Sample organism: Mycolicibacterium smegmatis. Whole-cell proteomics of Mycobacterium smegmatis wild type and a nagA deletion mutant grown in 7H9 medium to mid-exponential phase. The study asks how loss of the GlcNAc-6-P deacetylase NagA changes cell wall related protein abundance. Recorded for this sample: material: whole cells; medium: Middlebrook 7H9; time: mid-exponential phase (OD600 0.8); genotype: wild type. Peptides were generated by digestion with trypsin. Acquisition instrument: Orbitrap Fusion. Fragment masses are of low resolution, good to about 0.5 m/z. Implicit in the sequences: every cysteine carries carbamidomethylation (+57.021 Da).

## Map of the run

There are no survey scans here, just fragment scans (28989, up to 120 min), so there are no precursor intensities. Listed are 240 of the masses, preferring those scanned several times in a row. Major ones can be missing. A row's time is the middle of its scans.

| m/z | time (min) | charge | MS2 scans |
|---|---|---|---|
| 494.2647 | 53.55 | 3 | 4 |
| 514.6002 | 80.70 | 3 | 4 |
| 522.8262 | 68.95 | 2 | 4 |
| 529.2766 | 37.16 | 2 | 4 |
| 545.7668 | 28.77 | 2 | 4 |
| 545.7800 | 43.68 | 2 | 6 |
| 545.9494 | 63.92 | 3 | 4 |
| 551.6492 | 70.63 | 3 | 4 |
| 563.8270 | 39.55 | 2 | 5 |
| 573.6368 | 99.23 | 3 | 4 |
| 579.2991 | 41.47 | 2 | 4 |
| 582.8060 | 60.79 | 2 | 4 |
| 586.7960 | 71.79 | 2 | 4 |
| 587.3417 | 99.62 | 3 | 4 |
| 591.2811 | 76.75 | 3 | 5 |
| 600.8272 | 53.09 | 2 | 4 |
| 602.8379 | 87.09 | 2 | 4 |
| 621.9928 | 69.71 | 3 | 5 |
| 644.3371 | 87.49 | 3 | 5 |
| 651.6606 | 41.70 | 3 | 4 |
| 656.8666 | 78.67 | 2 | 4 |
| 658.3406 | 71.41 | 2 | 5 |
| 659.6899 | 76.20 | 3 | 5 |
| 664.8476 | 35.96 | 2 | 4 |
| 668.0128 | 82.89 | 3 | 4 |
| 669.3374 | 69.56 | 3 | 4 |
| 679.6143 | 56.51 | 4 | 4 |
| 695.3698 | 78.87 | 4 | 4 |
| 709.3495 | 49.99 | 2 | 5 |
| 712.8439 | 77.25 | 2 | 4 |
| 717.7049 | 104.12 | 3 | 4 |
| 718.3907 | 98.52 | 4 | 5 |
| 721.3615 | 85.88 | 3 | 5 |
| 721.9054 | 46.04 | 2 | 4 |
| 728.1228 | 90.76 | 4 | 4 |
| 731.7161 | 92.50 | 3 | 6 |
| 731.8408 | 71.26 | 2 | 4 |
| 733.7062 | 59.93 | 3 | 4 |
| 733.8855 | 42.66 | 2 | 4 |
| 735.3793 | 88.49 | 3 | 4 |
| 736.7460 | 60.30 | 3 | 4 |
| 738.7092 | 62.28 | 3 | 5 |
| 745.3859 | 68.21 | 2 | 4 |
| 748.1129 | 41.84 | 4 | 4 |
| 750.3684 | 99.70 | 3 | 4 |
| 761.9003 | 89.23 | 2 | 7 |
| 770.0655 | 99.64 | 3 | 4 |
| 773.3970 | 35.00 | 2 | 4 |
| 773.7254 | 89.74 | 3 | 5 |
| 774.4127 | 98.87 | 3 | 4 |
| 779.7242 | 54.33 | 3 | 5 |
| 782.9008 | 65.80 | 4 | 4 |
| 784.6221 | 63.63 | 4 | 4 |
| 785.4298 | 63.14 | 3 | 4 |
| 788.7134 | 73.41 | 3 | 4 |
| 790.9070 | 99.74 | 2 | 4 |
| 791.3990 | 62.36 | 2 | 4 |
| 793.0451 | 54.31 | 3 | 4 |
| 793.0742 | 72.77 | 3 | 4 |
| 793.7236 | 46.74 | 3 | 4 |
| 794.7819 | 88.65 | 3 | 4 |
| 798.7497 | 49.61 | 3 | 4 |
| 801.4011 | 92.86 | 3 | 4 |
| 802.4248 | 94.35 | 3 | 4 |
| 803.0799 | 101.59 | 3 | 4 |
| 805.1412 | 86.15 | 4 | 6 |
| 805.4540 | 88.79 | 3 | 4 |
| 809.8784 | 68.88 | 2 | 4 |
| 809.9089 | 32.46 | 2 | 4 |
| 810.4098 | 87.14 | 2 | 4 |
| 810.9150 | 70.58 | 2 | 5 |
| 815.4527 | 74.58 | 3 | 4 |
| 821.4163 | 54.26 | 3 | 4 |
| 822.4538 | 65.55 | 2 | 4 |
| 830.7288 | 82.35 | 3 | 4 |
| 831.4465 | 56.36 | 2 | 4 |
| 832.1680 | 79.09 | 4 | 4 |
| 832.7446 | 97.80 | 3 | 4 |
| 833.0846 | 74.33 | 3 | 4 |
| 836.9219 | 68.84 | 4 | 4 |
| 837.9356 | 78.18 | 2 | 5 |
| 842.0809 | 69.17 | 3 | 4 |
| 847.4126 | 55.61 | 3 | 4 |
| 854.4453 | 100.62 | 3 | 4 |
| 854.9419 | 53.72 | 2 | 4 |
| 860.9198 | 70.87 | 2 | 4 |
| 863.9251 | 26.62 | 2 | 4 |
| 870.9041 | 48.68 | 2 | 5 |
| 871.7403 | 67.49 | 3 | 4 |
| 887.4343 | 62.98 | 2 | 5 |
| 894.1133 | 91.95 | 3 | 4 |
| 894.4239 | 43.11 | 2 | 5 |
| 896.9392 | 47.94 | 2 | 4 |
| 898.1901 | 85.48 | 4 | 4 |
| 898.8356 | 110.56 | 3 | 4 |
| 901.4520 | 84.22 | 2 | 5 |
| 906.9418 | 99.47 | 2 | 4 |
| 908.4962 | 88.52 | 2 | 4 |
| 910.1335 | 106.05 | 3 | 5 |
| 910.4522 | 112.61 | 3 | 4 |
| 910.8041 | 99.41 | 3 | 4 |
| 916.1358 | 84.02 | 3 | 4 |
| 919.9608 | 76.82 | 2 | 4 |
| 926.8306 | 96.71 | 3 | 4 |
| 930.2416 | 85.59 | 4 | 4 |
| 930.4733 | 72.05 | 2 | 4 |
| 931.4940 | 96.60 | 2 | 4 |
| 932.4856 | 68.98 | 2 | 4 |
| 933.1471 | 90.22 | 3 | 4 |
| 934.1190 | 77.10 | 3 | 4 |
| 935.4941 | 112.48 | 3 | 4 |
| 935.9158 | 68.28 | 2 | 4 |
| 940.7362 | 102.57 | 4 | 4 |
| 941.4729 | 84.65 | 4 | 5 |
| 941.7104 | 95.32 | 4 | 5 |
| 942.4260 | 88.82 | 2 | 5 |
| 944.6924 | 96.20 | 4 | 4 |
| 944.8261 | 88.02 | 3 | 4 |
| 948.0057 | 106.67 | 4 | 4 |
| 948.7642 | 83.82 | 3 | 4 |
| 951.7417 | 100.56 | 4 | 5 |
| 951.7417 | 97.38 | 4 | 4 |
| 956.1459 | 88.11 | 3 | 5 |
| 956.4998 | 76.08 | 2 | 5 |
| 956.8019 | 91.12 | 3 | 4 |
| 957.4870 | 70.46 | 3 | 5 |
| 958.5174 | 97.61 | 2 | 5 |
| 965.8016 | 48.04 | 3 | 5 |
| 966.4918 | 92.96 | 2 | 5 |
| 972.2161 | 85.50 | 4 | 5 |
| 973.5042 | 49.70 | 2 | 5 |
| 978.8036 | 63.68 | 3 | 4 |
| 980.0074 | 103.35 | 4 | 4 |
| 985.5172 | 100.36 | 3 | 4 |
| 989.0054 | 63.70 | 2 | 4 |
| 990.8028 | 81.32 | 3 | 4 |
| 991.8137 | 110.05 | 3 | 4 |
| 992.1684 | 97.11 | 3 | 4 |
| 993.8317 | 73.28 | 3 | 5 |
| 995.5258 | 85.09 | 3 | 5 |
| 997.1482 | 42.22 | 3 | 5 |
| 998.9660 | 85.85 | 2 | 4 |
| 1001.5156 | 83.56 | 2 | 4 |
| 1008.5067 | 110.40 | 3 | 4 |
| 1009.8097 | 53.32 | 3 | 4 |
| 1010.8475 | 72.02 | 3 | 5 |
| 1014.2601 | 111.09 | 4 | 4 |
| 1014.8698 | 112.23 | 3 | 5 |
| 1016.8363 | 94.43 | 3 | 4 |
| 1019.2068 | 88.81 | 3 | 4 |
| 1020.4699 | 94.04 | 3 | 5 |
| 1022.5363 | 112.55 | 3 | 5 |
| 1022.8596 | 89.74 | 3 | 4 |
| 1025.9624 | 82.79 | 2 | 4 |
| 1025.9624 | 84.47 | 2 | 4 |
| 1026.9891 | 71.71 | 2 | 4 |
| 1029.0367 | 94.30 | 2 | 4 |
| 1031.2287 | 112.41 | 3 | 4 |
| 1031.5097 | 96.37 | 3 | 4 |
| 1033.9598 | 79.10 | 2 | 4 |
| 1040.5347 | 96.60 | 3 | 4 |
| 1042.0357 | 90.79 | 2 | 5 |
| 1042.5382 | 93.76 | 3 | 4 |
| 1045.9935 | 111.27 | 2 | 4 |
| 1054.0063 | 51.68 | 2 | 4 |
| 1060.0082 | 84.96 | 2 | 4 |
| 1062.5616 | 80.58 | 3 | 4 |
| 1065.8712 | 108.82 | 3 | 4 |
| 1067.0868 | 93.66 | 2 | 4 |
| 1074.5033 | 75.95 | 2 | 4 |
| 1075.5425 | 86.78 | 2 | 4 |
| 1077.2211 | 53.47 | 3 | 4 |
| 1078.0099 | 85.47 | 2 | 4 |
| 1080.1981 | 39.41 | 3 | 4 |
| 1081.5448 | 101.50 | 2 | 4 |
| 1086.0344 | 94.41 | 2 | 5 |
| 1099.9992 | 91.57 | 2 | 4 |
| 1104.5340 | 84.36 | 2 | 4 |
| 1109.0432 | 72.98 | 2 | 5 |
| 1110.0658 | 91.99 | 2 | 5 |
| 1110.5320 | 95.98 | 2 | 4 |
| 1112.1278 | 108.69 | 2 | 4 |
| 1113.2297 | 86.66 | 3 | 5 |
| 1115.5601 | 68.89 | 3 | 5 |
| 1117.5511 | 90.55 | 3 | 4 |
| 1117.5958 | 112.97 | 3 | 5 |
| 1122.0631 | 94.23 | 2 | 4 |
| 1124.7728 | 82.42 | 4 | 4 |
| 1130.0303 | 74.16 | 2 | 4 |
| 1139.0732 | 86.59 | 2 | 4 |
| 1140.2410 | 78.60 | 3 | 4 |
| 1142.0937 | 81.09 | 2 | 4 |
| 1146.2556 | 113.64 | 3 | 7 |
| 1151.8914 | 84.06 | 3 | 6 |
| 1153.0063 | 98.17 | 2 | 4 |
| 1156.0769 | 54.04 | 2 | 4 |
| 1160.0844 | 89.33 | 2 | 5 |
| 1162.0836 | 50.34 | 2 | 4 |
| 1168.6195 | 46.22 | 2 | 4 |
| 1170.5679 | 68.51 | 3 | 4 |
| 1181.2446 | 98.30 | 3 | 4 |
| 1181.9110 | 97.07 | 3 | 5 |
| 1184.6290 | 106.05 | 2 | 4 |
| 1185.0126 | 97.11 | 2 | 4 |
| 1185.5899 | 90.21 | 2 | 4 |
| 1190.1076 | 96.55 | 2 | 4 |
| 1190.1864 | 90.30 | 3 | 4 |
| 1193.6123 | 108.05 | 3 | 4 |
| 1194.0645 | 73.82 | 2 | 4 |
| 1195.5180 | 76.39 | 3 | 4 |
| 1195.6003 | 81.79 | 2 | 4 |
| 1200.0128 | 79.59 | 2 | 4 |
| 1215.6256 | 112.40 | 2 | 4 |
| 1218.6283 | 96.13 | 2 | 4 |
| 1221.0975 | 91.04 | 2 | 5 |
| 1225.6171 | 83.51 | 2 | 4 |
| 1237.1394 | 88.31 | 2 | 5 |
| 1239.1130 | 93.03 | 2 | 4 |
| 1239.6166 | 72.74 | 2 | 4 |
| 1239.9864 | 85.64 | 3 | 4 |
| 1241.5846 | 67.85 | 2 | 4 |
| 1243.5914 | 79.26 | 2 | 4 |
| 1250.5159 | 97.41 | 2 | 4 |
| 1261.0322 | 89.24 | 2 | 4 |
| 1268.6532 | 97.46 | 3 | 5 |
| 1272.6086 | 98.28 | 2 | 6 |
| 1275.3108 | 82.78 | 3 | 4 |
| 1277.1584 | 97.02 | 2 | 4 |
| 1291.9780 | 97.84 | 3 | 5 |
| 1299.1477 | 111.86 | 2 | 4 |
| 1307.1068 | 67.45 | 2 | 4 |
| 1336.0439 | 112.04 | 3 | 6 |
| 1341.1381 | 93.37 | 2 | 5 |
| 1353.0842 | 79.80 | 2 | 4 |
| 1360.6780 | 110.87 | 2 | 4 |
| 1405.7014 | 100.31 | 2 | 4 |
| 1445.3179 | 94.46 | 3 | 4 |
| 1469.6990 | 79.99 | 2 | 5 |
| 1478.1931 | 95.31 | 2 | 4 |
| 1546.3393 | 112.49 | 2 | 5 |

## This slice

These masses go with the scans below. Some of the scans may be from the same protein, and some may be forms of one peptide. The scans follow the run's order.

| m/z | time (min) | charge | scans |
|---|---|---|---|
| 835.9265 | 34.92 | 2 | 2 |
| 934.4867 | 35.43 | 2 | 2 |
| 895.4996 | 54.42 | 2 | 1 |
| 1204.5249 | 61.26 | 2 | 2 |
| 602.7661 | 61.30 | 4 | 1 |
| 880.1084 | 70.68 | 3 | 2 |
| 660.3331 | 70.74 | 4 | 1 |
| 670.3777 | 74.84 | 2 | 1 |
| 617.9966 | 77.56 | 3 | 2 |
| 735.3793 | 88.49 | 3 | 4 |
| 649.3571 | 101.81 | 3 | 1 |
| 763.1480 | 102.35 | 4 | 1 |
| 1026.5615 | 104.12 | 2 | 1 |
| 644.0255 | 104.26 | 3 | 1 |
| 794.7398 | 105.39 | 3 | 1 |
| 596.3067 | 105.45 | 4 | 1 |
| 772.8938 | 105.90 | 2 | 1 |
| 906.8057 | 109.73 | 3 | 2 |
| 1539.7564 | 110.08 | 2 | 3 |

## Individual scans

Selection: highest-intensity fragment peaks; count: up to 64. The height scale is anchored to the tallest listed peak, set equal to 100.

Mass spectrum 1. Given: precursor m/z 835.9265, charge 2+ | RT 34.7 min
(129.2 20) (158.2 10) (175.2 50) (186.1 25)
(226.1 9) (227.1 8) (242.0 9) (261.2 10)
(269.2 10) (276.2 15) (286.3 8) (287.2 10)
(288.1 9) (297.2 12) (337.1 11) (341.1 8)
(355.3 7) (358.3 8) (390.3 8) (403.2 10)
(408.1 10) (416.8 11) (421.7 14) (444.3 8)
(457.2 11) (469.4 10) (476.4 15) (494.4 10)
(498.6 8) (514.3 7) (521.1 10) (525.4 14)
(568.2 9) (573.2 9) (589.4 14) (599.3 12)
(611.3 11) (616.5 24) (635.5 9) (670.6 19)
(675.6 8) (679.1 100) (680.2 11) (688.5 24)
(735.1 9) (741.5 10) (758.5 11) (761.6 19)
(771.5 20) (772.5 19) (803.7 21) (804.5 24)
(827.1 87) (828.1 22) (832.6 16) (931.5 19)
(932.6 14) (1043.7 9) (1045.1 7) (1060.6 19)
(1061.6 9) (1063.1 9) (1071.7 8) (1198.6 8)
Likeliest peptide: GQEPGAALDTDTALRR
Confidence in the match: highly likely
Alternative assignments: DAGARAGAAELVADLDR (less likely)
More than one sequence is compatible with the scan.
Peak identities for the first candidate:
175.2,y1
444.3,y3
616.5,y5
832.6,y7
1060.6,y9
679.1,y13++
186.1,b2
611.3,b7
297.2,b3-H2O
287.2,a3
158.2,a2 or y1-NH3
827.1,prec-H2O++
1061.6,y9 13C

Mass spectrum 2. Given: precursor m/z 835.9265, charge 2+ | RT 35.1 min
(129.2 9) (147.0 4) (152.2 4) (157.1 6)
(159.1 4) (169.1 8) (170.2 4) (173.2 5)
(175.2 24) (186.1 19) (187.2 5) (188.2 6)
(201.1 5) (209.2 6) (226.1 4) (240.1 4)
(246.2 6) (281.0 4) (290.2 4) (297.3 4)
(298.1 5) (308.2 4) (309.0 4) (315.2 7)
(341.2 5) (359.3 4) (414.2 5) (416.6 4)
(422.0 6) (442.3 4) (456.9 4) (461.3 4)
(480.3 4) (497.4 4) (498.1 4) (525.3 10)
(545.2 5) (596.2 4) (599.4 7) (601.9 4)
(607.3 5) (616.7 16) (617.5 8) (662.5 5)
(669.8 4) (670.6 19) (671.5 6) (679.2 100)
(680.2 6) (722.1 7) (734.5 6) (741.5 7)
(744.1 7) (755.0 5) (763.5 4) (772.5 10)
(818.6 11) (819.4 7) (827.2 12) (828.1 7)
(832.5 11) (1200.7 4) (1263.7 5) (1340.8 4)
Same precursor as scan 1 and at about the same time. The peaks in common include that scan's b2, y1, y7 and y13++.
Likeliest peptide: GQEPGAALDTDTALRR
Confidence in the match: highly likely
Alternative assignments: DAGARAGAAELVADLDR (less likely)
More than one sequence is compatible with the scan.
Peak identities for the first candidate:
175.2,y1
832.5,y7
601.9,y11++
679.2,y13++
186.1,b2
315.2,b3
157.1,y1-H2O
497.4,y4-H2O
599.4,y5-NH3
169.1,b2-NH3
297.3,b3-H2O
298.1,b3-NH3
827.2,prec-H2O++

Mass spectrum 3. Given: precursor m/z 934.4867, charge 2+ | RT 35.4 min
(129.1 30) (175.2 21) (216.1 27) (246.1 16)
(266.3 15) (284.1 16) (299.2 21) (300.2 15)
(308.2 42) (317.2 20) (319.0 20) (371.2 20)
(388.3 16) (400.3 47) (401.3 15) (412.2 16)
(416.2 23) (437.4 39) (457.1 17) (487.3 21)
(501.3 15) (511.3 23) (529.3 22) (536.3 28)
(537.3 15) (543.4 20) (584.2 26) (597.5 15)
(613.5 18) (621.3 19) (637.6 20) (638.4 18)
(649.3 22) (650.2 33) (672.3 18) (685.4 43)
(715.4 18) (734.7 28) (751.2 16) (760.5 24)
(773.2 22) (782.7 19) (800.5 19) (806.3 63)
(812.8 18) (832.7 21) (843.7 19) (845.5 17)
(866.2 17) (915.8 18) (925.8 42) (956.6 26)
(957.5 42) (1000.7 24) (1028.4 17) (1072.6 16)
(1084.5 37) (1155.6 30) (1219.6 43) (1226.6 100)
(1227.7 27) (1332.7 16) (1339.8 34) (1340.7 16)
Likeliest peptide: LGHEVLFDDRQASPGVK
Confidence in the match: almost certain
Peak identities:
246.1,y2
400.3,y4
487.3,y5
957.5,y9
1072.6,y10
1219.6,y11
1332.7,y12
308.2,b3
437.4,b4
536.3,b5
649.3,b6
129.1,y1-H2O
925.8,prec-H2O++
401.3,y4 13C

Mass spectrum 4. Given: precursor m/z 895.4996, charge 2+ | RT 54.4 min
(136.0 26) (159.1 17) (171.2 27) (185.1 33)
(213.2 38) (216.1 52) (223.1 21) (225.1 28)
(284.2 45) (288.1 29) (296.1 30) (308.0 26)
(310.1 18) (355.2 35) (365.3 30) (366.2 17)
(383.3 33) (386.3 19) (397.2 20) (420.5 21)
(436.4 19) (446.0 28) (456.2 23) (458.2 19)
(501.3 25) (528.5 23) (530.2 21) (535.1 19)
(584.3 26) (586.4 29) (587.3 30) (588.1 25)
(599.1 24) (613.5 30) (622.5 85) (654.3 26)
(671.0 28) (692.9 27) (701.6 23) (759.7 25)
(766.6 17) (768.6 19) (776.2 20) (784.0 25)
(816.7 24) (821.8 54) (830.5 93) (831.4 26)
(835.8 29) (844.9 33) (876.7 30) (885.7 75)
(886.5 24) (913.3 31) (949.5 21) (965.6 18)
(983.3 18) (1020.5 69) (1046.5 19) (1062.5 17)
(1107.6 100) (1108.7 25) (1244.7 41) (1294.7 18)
Likeliest peptide: LVAVIAEQQHDQLGLR
Confidence in the match: almost certain
Peak identities:
288.1,y2
458.2,y4
586.4,y5
1294.7,y11
213.2,b2
284.2,b3
383.3,b4
949.5,y8-NH3
365.3,b4-H2O
185.1,a2

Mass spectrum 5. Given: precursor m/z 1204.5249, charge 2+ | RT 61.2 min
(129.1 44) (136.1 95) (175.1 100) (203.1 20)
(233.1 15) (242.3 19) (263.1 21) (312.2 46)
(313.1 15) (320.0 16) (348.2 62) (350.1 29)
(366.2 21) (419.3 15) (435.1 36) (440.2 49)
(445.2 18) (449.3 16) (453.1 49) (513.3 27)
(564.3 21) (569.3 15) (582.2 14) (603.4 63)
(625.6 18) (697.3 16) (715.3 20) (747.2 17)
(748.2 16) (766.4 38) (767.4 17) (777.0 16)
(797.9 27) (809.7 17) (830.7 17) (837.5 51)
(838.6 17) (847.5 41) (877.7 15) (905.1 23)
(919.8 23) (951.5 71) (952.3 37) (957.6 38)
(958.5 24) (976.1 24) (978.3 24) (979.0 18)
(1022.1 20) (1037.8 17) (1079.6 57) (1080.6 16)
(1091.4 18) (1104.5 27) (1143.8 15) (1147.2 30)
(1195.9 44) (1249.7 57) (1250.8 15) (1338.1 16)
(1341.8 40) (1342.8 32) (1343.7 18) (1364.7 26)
Likeliest peptide: DSYSFDVDDDGLKNAYYQHR
Confidence in the match: almost certain
Peak identities:
175.1,y1
312.2,y2
440.2,y3
603.4,y4
766.4,y5
837.5,y6
951.5,y7
1079.6,y8
1249.7,y10
625.6,y10++
1364.7,y11
797.9,y13++
847.5,y14++
905.1,y15++
1022.1,y17++
1147.2,y19++
203.1,b2
366.2,b3
453.1,b4
715.3,b6
348.2,b3-H2O
435.1,b4-H2O
582.2,b5-H2O
697.3,b6-H2O
1195.9,prec-H2O++
136.1,immonium Y
767.4,y5 13C
838.6,y6 13C
952.3,y7 13C
1080.6,y8 13C
1250.8,y10 13C

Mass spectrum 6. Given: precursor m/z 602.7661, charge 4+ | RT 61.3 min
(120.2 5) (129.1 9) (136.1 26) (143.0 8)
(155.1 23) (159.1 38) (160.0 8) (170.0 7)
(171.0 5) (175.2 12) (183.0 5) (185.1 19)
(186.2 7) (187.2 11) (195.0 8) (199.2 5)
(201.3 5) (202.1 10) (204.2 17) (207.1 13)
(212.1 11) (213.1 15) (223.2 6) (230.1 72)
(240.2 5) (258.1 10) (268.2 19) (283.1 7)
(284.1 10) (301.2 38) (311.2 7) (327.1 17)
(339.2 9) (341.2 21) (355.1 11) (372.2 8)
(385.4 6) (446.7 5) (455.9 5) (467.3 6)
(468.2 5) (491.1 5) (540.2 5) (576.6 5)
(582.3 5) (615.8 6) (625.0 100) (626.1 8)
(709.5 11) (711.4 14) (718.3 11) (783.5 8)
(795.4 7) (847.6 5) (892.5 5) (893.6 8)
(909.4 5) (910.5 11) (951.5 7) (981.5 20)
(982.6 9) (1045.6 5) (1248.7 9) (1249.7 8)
Same neutral mass as scan 5, at another charge and at about the same time. The peaks in common include scan 5's y1, y7 and y14++.
Likeliest peptide: DSYSFDVDDDGLKNAYYQHR
Confidence in the match: highly likely
Peak identities:
175.2,y1
951.5,y7
540.2,y8++
625.0,y10++
847.6,y14++
185.1,b2-H2O
582.3,b5-H2O
120.2,immonium F
136.1,immonium Y

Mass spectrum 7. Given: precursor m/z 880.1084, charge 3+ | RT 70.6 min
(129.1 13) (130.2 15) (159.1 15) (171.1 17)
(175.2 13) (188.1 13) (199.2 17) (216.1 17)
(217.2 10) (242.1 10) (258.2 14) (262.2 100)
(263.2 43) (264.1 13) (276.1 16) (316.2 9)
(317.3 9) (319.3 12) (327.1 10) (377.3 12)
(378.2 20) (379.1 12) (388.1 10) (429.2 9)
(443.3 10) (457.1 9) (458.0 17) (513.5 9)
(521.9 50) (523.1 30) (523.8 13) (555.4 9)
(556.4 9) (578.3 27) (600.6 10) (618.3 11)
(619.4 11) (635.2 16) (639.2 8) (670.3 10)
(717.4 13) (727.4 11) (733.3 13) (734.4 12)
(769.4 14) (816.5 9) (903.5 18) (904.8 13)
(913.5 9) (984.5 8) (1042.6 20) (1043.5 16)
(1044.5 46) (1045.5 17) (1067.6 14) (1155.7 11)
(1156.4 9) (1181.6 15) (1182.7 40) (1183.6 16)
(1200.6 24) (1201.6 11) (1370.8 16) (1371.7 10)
Likeliest peptide: TREPGGEWELLAVGVPGDREVDEK
Confidence in the match: almost certain
Peak identities:
276.1,y2
1044.5,y9
1200.6,y11
1370.8,y13
258.2,b2
727.4,b7
913.5,b8
1042.6,b9
521.9,b9++
1155.7,b10
578.3,b10++
670.3,b12++
717.4,b20+++
129.1,y1-H2O
262.2,b5-H2O++
159.1,immonium W
1043.5,b9 13C
1045.5,y9 13C
1201.6,y11 13C
1371.7,y13 13C

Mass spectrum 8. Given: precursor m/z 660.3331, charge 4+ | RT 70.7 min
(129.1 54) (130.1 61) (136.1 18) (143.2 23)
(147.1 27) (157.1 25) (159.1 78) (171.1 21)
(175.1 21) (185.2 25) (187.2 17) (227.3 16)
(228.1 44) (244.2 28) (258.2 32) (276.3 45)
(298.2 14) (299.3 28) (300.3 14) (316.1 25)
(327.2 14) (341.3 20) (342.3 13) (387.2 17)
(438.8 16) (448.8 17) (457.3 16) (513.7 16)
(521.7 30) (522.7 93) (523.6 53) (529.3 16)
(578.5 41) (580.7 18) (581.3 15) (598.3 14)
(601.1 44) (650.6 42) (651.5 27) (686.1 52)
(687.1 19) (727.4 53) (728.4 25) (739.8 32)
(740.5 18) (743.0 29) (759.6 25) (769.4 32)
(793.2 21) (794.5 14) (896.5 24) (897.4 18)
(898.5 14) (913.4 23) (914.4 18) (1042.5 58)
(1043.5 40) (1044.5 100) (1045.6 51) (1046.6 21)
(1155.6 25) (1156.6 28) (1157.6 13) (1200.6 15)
Same neutral mass as scan 7, at another charge and at about the same time. Recurring here: scan 7's b8, b9, b9++, b10, b10++, y2, y9 and y11.
Likeliest peptide: TREPGGEWELLAVGVPGDREVDEK
Confidence in the match: almost certain
Peak identities:
147.1,y1
276.3,y2
1044.5,y9
1200.6,y11
601.1,y11++
650.6,y12++
686.1,y13++
258.2,b2
387.2,b3
598.3,b6
727.4,b7
913.4,b8
457.3,b8++
1042.5,b9
521.7,b9++
1155.6,b10
578.5,b10++
129.1,y1-H2O
581.3,b6-NH3
896.5,b8-NH3
159.1,immonium W
728.4,b7 13C
1043.5,b9 13C
1045.6,y9 13C

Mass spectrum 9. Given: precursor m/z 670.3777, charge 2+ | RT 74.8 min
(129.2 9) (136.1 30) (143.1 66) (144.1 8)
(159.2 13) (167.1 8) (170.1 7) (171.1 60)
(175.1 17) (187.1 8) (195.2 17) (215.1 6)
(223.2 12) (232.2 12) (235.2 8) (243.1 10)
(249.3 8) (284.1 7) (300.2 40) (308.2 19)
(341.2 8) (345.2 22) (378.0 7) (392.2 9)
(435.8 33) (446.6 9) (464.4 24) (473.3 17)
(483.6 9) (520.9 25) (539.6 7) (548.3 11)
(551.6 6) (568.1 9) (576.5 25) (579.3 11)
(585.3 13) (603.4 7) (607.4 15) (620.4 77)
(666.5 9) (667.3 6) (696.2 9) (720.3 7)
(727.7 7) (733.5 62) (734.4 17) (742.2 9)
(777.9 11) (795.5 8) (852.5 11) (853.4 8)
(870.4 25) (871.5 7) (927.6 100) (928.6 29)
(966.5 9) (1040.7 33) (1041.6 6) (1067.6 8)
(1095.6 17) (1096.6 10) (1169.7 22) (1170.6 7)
Likeliest peptide: GIEIGHIFQLGR
Confidence in the match: almost certain
Peak identities:
175.1,y1
232.2,y2
345.2,y3
473.3,y4
620.4,y5
733.5,y6
870.4,y7
435.8,y7++
927.6,y8
464.4,y8++
1040.7,y9
520.9,y9++
1169.7,y10
585.3,y10++
171.1,b2
300.2,b3
607.4,b6
720.3,b7
215.1,y2-NH3
603.4,y5-NH3
852.5,y7-H2O
576.5,y10-H2O++
143.1,a2
579.3,a6
734.4,y6 13C
871.5,y7 13C
928.6,y8 13C
1041.6,y9 13C
1170.6,y10 13C

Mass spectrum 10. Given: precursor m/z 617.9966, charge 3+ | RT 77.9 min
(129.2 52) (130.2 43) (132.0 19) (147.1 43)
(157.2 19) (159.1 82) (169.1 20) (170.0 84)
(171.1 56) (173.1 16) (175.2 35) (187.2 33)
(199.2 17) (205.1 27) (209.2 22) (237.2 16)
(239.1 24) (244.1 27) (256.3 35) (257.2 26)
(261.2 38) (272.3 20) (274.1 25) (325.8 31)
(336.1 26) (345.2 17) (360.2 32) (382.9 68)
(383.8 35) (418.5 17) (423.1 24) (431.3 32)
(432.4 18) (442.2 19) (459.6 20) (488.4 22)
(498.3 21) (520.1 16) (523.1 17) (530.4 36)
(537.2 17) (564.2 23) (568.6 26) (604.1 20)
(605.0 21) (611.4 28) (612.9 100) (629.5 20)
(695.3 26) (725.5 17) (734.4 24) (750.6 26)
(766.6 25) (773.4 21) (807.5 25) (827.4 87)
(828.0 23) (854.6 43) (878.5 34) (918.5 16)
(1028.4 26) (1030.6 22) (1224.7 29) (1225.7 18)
Likeliest peptide: WPSSVAPFDVHVVVANK
Confidence in the match: highly likely
Alternative assignments: WSPSVAPFDVHVVVANK (less likely)
The order of two neighbouring residues is in doubt.
Peak identities for the first candidate:
147.1,y1
261.2,y2
431.3,y4
530.4,y5
629.5,y6
766.6,y7
564.2,y10++
1224.7,y11
725.5,b7
129.2,y1-H2O
256.3,a2
159.1,immonium W
1225.7,y11 13C

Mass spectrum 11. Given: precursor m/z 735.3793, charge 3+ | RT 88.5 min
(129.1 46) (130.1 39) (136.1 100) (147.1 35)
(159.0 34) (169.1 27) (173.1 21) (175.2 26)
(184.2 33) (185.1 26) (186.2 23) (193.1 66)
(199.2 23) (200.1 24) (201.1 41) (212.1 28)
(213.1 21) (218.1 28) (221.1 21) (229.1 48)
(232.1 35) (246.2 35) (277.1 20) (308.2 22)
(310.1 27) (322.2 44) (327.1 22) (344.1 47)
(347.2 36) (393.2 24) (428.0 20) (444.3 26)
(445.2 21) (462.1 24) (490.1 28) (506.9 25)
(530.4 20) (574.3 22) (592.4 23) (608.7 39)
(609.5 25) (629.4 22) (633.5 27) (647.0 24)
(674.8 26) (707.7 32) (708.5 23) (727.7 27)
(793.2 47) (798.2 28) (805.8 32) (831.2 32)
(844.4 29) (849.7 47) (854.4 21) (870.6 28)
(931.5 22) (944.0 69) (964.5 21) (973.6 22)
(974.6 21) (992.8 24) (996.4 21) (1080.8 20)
Likeliest peptide: NNDYLLGPTHEELFTLTVK
Confidence in the match: almost certain
Peak identities:
147.1,y1
246.2,y2
347.2,y3
608.7,y10++
707.7,y12++
793.2,y14++
849.7,y15++
931.5,y16++
229.1,b2
344.1,b3
129.1,y1-H2O
327.1,b3-NH3
490.1,b4-NH3
201.1,a2
136.1,immonium Y

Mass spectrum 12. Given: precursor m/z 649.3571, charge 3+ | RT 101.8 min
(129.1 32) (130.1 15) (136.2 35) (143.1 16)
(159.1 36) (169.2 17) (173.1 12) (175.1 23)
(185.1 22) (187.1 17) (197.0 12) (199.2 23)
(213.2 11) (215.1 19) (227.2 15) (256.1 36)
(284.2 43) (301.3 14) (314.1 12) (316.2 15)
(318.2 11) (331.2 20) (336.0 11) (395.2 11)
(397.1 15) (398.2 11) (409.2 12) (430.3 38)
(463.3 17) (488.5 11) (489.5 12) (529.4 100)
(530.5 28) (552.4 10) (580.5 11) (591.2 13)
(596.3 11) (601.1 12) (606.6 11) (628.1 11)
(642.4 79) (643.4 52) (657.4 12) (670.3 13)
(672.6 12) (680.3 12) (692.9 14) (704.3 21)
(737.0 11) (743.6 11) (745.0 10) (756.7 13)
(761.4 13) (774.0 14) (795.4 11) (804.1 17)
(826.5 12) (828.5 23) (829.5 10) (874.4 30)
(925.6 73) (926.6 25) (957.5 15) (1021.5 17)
Likeliest peptide: FKDAELLGM(ox)PWIVVVGR
Confidence in the match: almost certain
Peak identities:
175.1,y1
331.2,y3
430.3,y4
529.4,y5
642.4,y6
828.5,y7
925.6,y8
463.3,y8++
591.2,b5
704.3,b6
409.2,b7++
874.4,b8
1021.5,b9
215.1,y2-NH3
159.1,immonium W
530.5,y5 13C
829.5,y7 13C
926.6,y8 13C

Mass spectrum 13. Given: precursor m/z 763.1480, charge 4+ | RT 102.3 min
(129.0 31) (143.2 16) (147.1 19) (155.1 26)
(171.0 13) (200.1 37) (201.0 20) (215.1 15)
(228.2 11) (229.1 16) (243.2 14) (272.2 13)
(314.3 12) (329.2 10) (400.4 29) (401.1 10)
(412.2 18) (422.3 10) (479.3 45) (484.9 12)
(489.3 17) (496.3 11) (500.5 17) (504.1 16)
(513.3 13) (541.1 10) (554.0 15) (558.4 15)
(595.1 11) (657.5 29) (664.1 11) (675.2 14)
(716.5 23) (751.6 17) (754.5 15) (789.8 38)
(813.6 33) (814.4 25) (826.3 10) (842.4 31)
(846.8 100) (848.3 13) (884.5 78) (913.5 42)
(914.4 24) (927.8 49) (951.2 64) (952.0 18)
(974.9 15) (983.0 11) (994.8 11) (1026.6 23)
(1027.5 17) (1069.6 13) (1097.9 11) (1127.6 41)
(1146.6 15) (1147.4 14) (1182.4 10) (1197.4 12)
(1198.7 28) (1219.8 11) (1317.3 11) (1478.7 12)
Likeliest peptide: AGAAELVADLDRLGHEVLFDDRQASPGVK
Confidence in the match: almost certain
Peak identities:
147.1,y1
400.4,y4
558.4,y6
842.4,y8
479.3,y9++
716.5,y13++
751.6,y20+++
789.8,y21+++
813.6,y22+++
846.8,y23+++
951.2,y26+++
974.9,y27+++
129.0,b2
200.1,b3
513.3,b6
1026.6,b11
228.2,y2-H2O
229.1,y2-NH3
243.2,a4
884.5,y24+++ or b25+++
1182.4,b12 or b22++
1219.8,y22++ or y11
1027.5,b11 13C

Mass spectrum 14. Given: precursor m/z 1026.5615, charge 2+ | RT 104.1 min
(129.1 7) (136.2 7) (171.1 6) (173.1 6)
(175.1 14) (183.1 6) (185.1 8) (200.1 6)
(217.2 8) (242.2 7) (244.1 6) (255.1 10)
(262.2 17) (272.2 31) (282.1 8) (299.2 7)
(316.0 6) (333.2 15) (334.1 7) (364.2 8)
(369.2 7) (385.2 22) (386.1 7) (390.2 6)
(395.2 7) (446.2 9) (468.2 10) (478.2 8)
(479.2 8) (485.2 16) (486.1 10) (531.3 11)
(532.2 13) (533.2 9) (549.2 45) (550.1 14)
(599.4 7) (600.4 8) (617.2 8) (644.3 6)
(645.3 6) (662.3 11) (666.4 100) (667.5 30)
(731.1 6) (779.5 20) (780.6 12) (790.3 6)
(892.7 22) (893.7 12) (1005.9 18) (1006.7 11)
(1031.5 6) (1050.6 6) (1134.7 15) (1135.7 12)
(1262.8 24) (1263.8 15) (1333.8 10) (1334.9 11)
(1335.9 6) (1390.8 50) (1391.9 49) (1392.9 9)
Likeliest peptide: SEM(ox)NAIGAQEILLPALLPR
Confidence in the match: almost certain
Peak identities:
175.1,y1
272.2,y2
385.2,y3
666.4,y6
779.5,y7
892.7,y8
1134.7,y10
1262.8,y11
1333.8,y12
1390.8,y13
217.2,b2
364.2,b3
478.2,b4
549.2,b5
662.3,b6
790.3,b8
255.1,y2-NH3
200.1,b2-NH3
531.3,b5-H2O
532.2,b5-NH3
644.3,b6-H2O
386.1,y3 13C
550.1,b5 13C
667.5,y6 13C
780.6,y7 13C
893.7,y8 13C
1135.7,y10 13C
1263.8,y11 13C
1391.9,y13 13C

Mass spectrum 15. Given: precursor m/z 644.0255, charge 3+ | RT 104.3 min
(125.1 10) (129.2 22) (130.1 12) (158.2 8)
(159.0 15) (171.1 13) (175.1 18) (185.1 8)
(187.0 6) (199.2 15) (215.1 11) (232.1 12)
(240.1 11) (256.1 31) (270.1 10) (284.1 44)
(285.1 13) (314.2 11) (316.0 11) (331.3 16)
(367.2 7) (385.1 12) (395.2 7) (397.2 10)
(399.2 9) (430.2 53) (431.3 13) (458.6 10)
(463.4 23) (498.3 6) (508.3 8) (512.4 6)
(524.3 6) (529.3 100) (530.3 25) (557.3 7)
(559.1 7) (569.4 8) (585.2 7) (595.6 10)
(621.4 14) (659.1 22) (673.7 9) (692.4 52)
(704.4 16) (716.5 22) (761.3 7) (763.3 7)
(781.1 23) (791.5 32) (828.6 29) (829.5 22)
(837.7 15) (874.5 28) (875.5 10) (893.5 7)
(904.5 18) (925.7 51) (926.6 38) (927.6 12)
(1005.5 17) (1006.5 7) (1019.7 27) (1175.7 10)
Compared with scan 12, this peptide measures about 15.99 Da lighter. Recurring here: scan 12's b8, y1, y3, y4, y5, y7, y8 and y8++. Shifted by that mass: that scan's b9 to 1005.5.
Likeliest peptide: FKDAELLGMPWIVVVGR
Confidence in the match: almost certain
Peak identities:
175.1,y1
232.1,y2
331.3,y3
430.2,y4
529.3,y5
828.6,y7
925.7,y8
463.4,y8++
557.3,y10++
704.4,b6
874.5,b8
1005.5,b9
158.2,y1-NH3
215.1,y2-NH3
314.2,y3-NH3
512.4,y5-NH3
692.4,b12-H2O++
791.5,b14-H2O++
159.0,immonium W
431.3,y4 13C
530.3,y5 13C
875.5,b8 13C
926.6,y8 13C
1006.5,b9 13C

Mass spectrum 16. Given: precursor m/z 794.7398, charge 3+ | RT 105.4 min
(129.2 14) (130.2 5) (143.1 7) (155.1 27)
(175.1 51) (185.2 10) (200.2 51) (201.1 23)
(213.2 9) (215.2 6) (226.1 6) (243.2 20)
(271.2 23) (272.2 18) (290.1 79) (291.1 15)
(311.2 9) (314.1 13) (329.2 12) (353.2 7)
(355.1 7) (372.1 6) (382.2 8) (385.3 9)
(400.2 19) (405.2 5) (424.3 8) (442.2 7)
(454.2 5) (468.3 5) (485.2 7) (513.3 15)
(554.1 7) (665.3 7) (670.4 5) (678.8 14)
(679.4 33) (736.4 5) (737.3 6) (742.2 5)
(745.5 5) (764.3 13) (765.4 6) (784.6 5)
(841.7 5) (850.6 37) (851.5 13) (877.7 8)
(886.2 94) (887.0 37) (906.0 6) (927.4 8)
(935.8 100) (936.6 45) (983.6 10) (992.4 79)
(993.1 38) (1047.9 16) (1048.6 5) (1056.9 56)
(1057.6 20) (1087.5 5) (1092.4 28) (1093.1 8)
Compared with scan 13, the neutral mass is about 667.37 Da lighter. The peaks in common include that scan's b2, b3 and b6. Moved by the same mass: scan 13's y8 to 175.1 (y1 here).
Likeliest peptide: AGAAELVADLDRLGHEVLFDDR
Confidence in the match: almost certain
Peak identities:
175.1,y1
290.1,y2
405.2,y3
665.3,y5
764.3,y6
1087.5,y9
678.8,y11++
850.6,y14++
886.2,y15++
935.8,y16++
992.4,y17++
1056.9,y18++
1092.4,y19++
129.2,b2
200.2,b3
271.2,b4
400.2,b5
513.3,b6
745.5,b15++
382.2,b5-H2O
243.2,a4
765.4,y6 13C

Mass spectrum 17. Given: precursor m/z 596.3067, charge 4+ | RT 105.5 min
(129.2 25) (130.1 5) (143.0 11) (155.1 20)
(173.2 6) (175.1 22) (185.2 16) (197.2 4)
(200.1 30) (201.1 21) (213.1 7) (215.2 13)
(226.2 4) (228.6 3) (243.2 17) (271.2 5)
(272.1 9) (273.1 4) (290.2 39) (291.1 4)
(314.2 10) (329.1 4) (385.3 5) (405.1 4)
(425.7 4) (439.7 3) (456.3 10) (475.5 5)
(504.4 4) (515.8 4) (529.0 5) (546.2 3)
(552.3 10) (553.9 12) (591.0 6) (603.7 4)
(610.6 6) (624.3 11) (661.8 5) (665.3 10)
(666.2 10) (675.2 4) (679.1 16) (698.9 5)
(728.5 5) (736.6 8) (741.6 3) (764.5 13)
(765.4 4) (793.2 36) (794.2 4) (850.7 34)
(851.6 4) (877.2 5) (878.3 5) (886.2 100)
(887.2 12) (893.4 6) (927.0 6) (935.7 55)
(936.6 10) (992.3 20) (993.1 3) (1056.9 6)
The same neutral mass as scan 16, in a different charge state and at about the same time. Shared peaks include that scan's y2, y5, y6, y11++, y14++, y15++, y16++ and y17++.
Likeliest peptide: AGAAELVADLDRLGHEVLFDDR
Confidence in the match: almost certain
Peak identities:
175.1,y1
290.2,y2
552.3,y4
665.3,y5
764.5,y6
515.8,y8++
679.1,y11++
793.2,y13++
850.7,y14++
886.2,y15++
935.7,y16++
624.3,y16+++
992.3,y17++
129.2,b2
200.1,b3
271.2,b4
456.3,b10++
243.2,a4
765.4,y6 13C

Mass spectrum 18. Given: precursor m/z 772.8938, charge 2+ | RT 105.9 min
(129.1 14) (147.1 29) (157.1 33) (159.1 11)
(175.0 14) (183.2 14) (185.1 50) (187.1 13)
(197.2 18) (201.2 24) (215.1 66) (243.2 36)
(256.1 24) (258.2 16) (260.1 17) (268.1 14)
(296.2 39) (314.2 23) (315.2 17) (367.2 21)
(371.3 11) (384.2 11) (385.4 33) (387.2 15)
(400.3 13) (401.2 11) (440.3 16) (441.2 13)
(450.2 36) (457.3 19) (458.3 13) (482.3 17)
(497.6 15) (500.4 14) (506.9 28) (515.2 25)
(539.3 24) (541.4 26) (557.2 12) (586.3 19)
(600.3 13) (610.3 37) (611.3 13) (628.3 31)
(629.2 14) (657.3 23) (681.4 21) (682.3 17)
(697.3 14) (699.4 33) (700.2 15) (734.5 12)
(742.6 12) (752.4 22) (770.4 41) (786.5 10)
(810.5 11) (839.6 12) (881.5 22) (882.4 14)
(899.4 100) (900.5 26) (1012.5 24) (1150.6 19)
Likeliest peptide: EIAADGAAAEISSVLAG
Confidence in the match: almost certain
Peak identities:
147.1,y2
260.1,y3
243.2,b2
314.2,b3
385.4,b4
500.4,b5
557.2,b6
628.3,b7
699.4,b8
770.4,b9
899.4,b10
1012.5,b11
129.1,y2-H2O
296.2,b3-H2O
367.2,b4-H2O
482.3,b5-H2O
539.3,b6-H2O
610.3,b7-H2O
681.4,b8-H2O
752.4,b9-H2O
881.5,b10-H2O
215.1,a2
600.3,a7
611.3,b7-H2O 13C
629.2,b7 13C
700.2,b8 13C
882.4,b10-H2O 13C
900.5,b10 13C

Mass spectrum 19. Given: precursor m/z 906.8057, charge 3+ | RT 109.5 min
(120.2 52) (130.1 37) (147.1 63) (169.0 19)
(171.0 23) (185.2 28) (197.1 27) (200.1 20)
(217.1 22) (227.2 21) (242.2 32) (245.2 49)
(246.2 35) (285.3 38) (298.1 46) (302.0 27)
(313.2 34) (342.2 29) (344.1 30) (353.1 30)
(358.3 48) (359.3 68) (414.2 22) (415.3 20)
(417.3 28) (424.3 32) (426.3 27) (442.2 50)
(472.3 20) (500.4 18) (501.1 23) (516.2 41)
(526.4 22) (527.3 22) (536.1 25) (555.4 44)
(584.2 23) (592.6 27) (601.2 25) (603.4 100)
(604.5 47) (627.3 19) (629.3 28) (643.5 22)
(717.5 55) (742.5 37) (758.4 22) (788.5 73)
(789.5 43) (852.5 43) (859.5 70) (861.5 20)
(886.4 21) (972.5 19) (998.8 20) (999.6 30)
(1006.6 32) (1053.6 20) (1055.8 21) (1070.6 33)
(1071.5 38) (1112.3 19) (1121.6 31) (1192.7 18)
Likeliest peptide: LGAALEPAEFALLDDADFAANPFLVK
Confidence in the match: almost certain
Peak identities:
147.1,y1
246.2,y2
359.3,y3
603.4,y5
717.5,y6
788.5,y7
859.5,y8
1006.6,y9
1121.6,y10
1192.7,y11
998.8,y18++
171.0,b2
242.2,b3
313.2,b4
426.3,b5
555.4,b6
852.5,b9
999.6,b10
500.4,b10++
1070.6,b11
592.6,b12++
342.2,y3-NH3
120.2,immonium F
604.5,y5 13C
789.5,y7 13C

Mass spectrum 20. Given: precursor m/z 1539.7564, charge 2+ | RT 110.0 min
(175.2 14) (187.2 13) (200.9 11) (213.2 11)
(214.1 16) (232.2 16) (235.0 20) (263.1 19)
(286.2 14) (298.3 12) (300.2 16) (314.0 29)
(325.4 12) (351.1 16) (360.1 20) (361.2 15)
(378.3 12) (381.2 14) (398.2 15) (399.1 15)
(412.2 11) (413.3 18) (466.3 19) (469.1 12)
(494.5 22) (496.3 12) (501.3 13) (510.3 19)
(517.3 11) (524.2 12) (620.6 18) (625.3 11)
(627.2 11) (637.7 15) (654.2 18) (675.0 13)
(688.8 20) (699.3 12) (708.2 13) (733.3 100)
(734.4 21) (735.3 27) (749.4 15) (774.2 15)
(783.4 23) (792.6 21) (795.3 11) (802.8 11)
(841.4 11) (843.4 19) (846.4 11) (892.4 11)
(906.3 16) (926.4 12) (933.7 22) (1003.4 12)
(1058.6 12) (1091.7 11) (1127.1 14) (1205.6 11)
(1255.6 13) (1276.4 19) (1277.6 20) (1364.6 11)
Likeliest peptide: VYDTPDTPTIATLVEWANSASLPQFEGR
Confidence in the match: highly likely
Peak identities:
175.2,y1
232.2,y2
733.3,y6
846.4,y7
933.7,y8
1091.7,y10
1205.6,y11
1276.4,y12
263.1,b2
378.3,b3
214.1,y2-H2O
360.1,b3-H2O
235.0,a2
734.4,y6 13C

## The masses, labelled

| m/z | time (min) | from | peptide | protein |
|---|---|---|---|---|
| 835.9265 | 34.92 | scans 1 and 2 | GQEPGAALDTDTALRR | pyridoxal kinase (A0QPP0) |
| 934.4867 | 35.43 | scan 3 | LGHEVLFDDRQASPGVK | proS |
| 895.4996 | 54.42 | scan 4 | LVAVIAEQQHDQLGLR | proS |
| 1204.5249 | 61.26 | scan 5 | DSYSFDVDDDGLKNAYYQHR | proS |
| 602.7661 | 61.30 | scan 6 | DSYSFDVDDDGLKNAYYQHR | proS |
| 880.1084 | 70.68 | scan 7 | TREPGGEWELLAVGVPGDREVDEK | proS |
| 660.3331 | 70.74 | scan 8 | TREPGGEWELLAVGVPGDREVDEK | proS |
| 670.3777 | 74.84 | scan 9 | GIEIGHIFQLGR | proS |
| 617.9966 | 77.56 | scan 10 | WPSSVAPFDVHVVVANK | proS |
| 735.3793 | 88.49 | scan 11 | NNDYLLGPTHEELFTLTVK | proS |
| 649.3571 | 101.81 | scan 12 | FKDAELLGM(ox)PWIVVVGR | proS |
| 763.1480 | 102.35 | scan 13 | AGAAELVADLDRLGHEVLFDDRQASPGVK | proS |
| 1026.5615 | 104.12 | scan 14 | SEM(ox)NAIGAQEILLPALLPR | proS |
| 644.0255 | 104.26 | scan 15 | FKDAELLGMPWIVVVGR | proS |
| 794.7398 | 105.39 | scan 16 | AGAAELVADLDRLGHEVLFDDR | proS |
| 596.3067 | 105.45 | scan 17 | AGAAELVADLDRLGHEVLFDDR | proS |
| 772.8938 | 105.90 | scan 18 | EIAADGAAAEISSVLAG | proS |
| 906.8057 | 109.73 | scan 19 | LGAALEPAEFALLDDADFAANPFLVK | proS |
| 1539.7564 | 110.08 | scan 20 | VYDTPDTPTIATLVEWANSASLPQFEGR | proS |

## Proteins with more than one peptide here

- Scans 3, 4, 5, 6, 7, 8, 9, 10, 11, 12, 13, 14, 15, 16, 17, 18, 19 and 20: 14 peptides of Proline--tRNA ligase (proS, A0QVM0). These scans cover residues 61-79, 103-121, 161-180, 256-283, 298-321, 323-348, 424-435, 467-499, 505-550 and 569-585 of its 585 residues.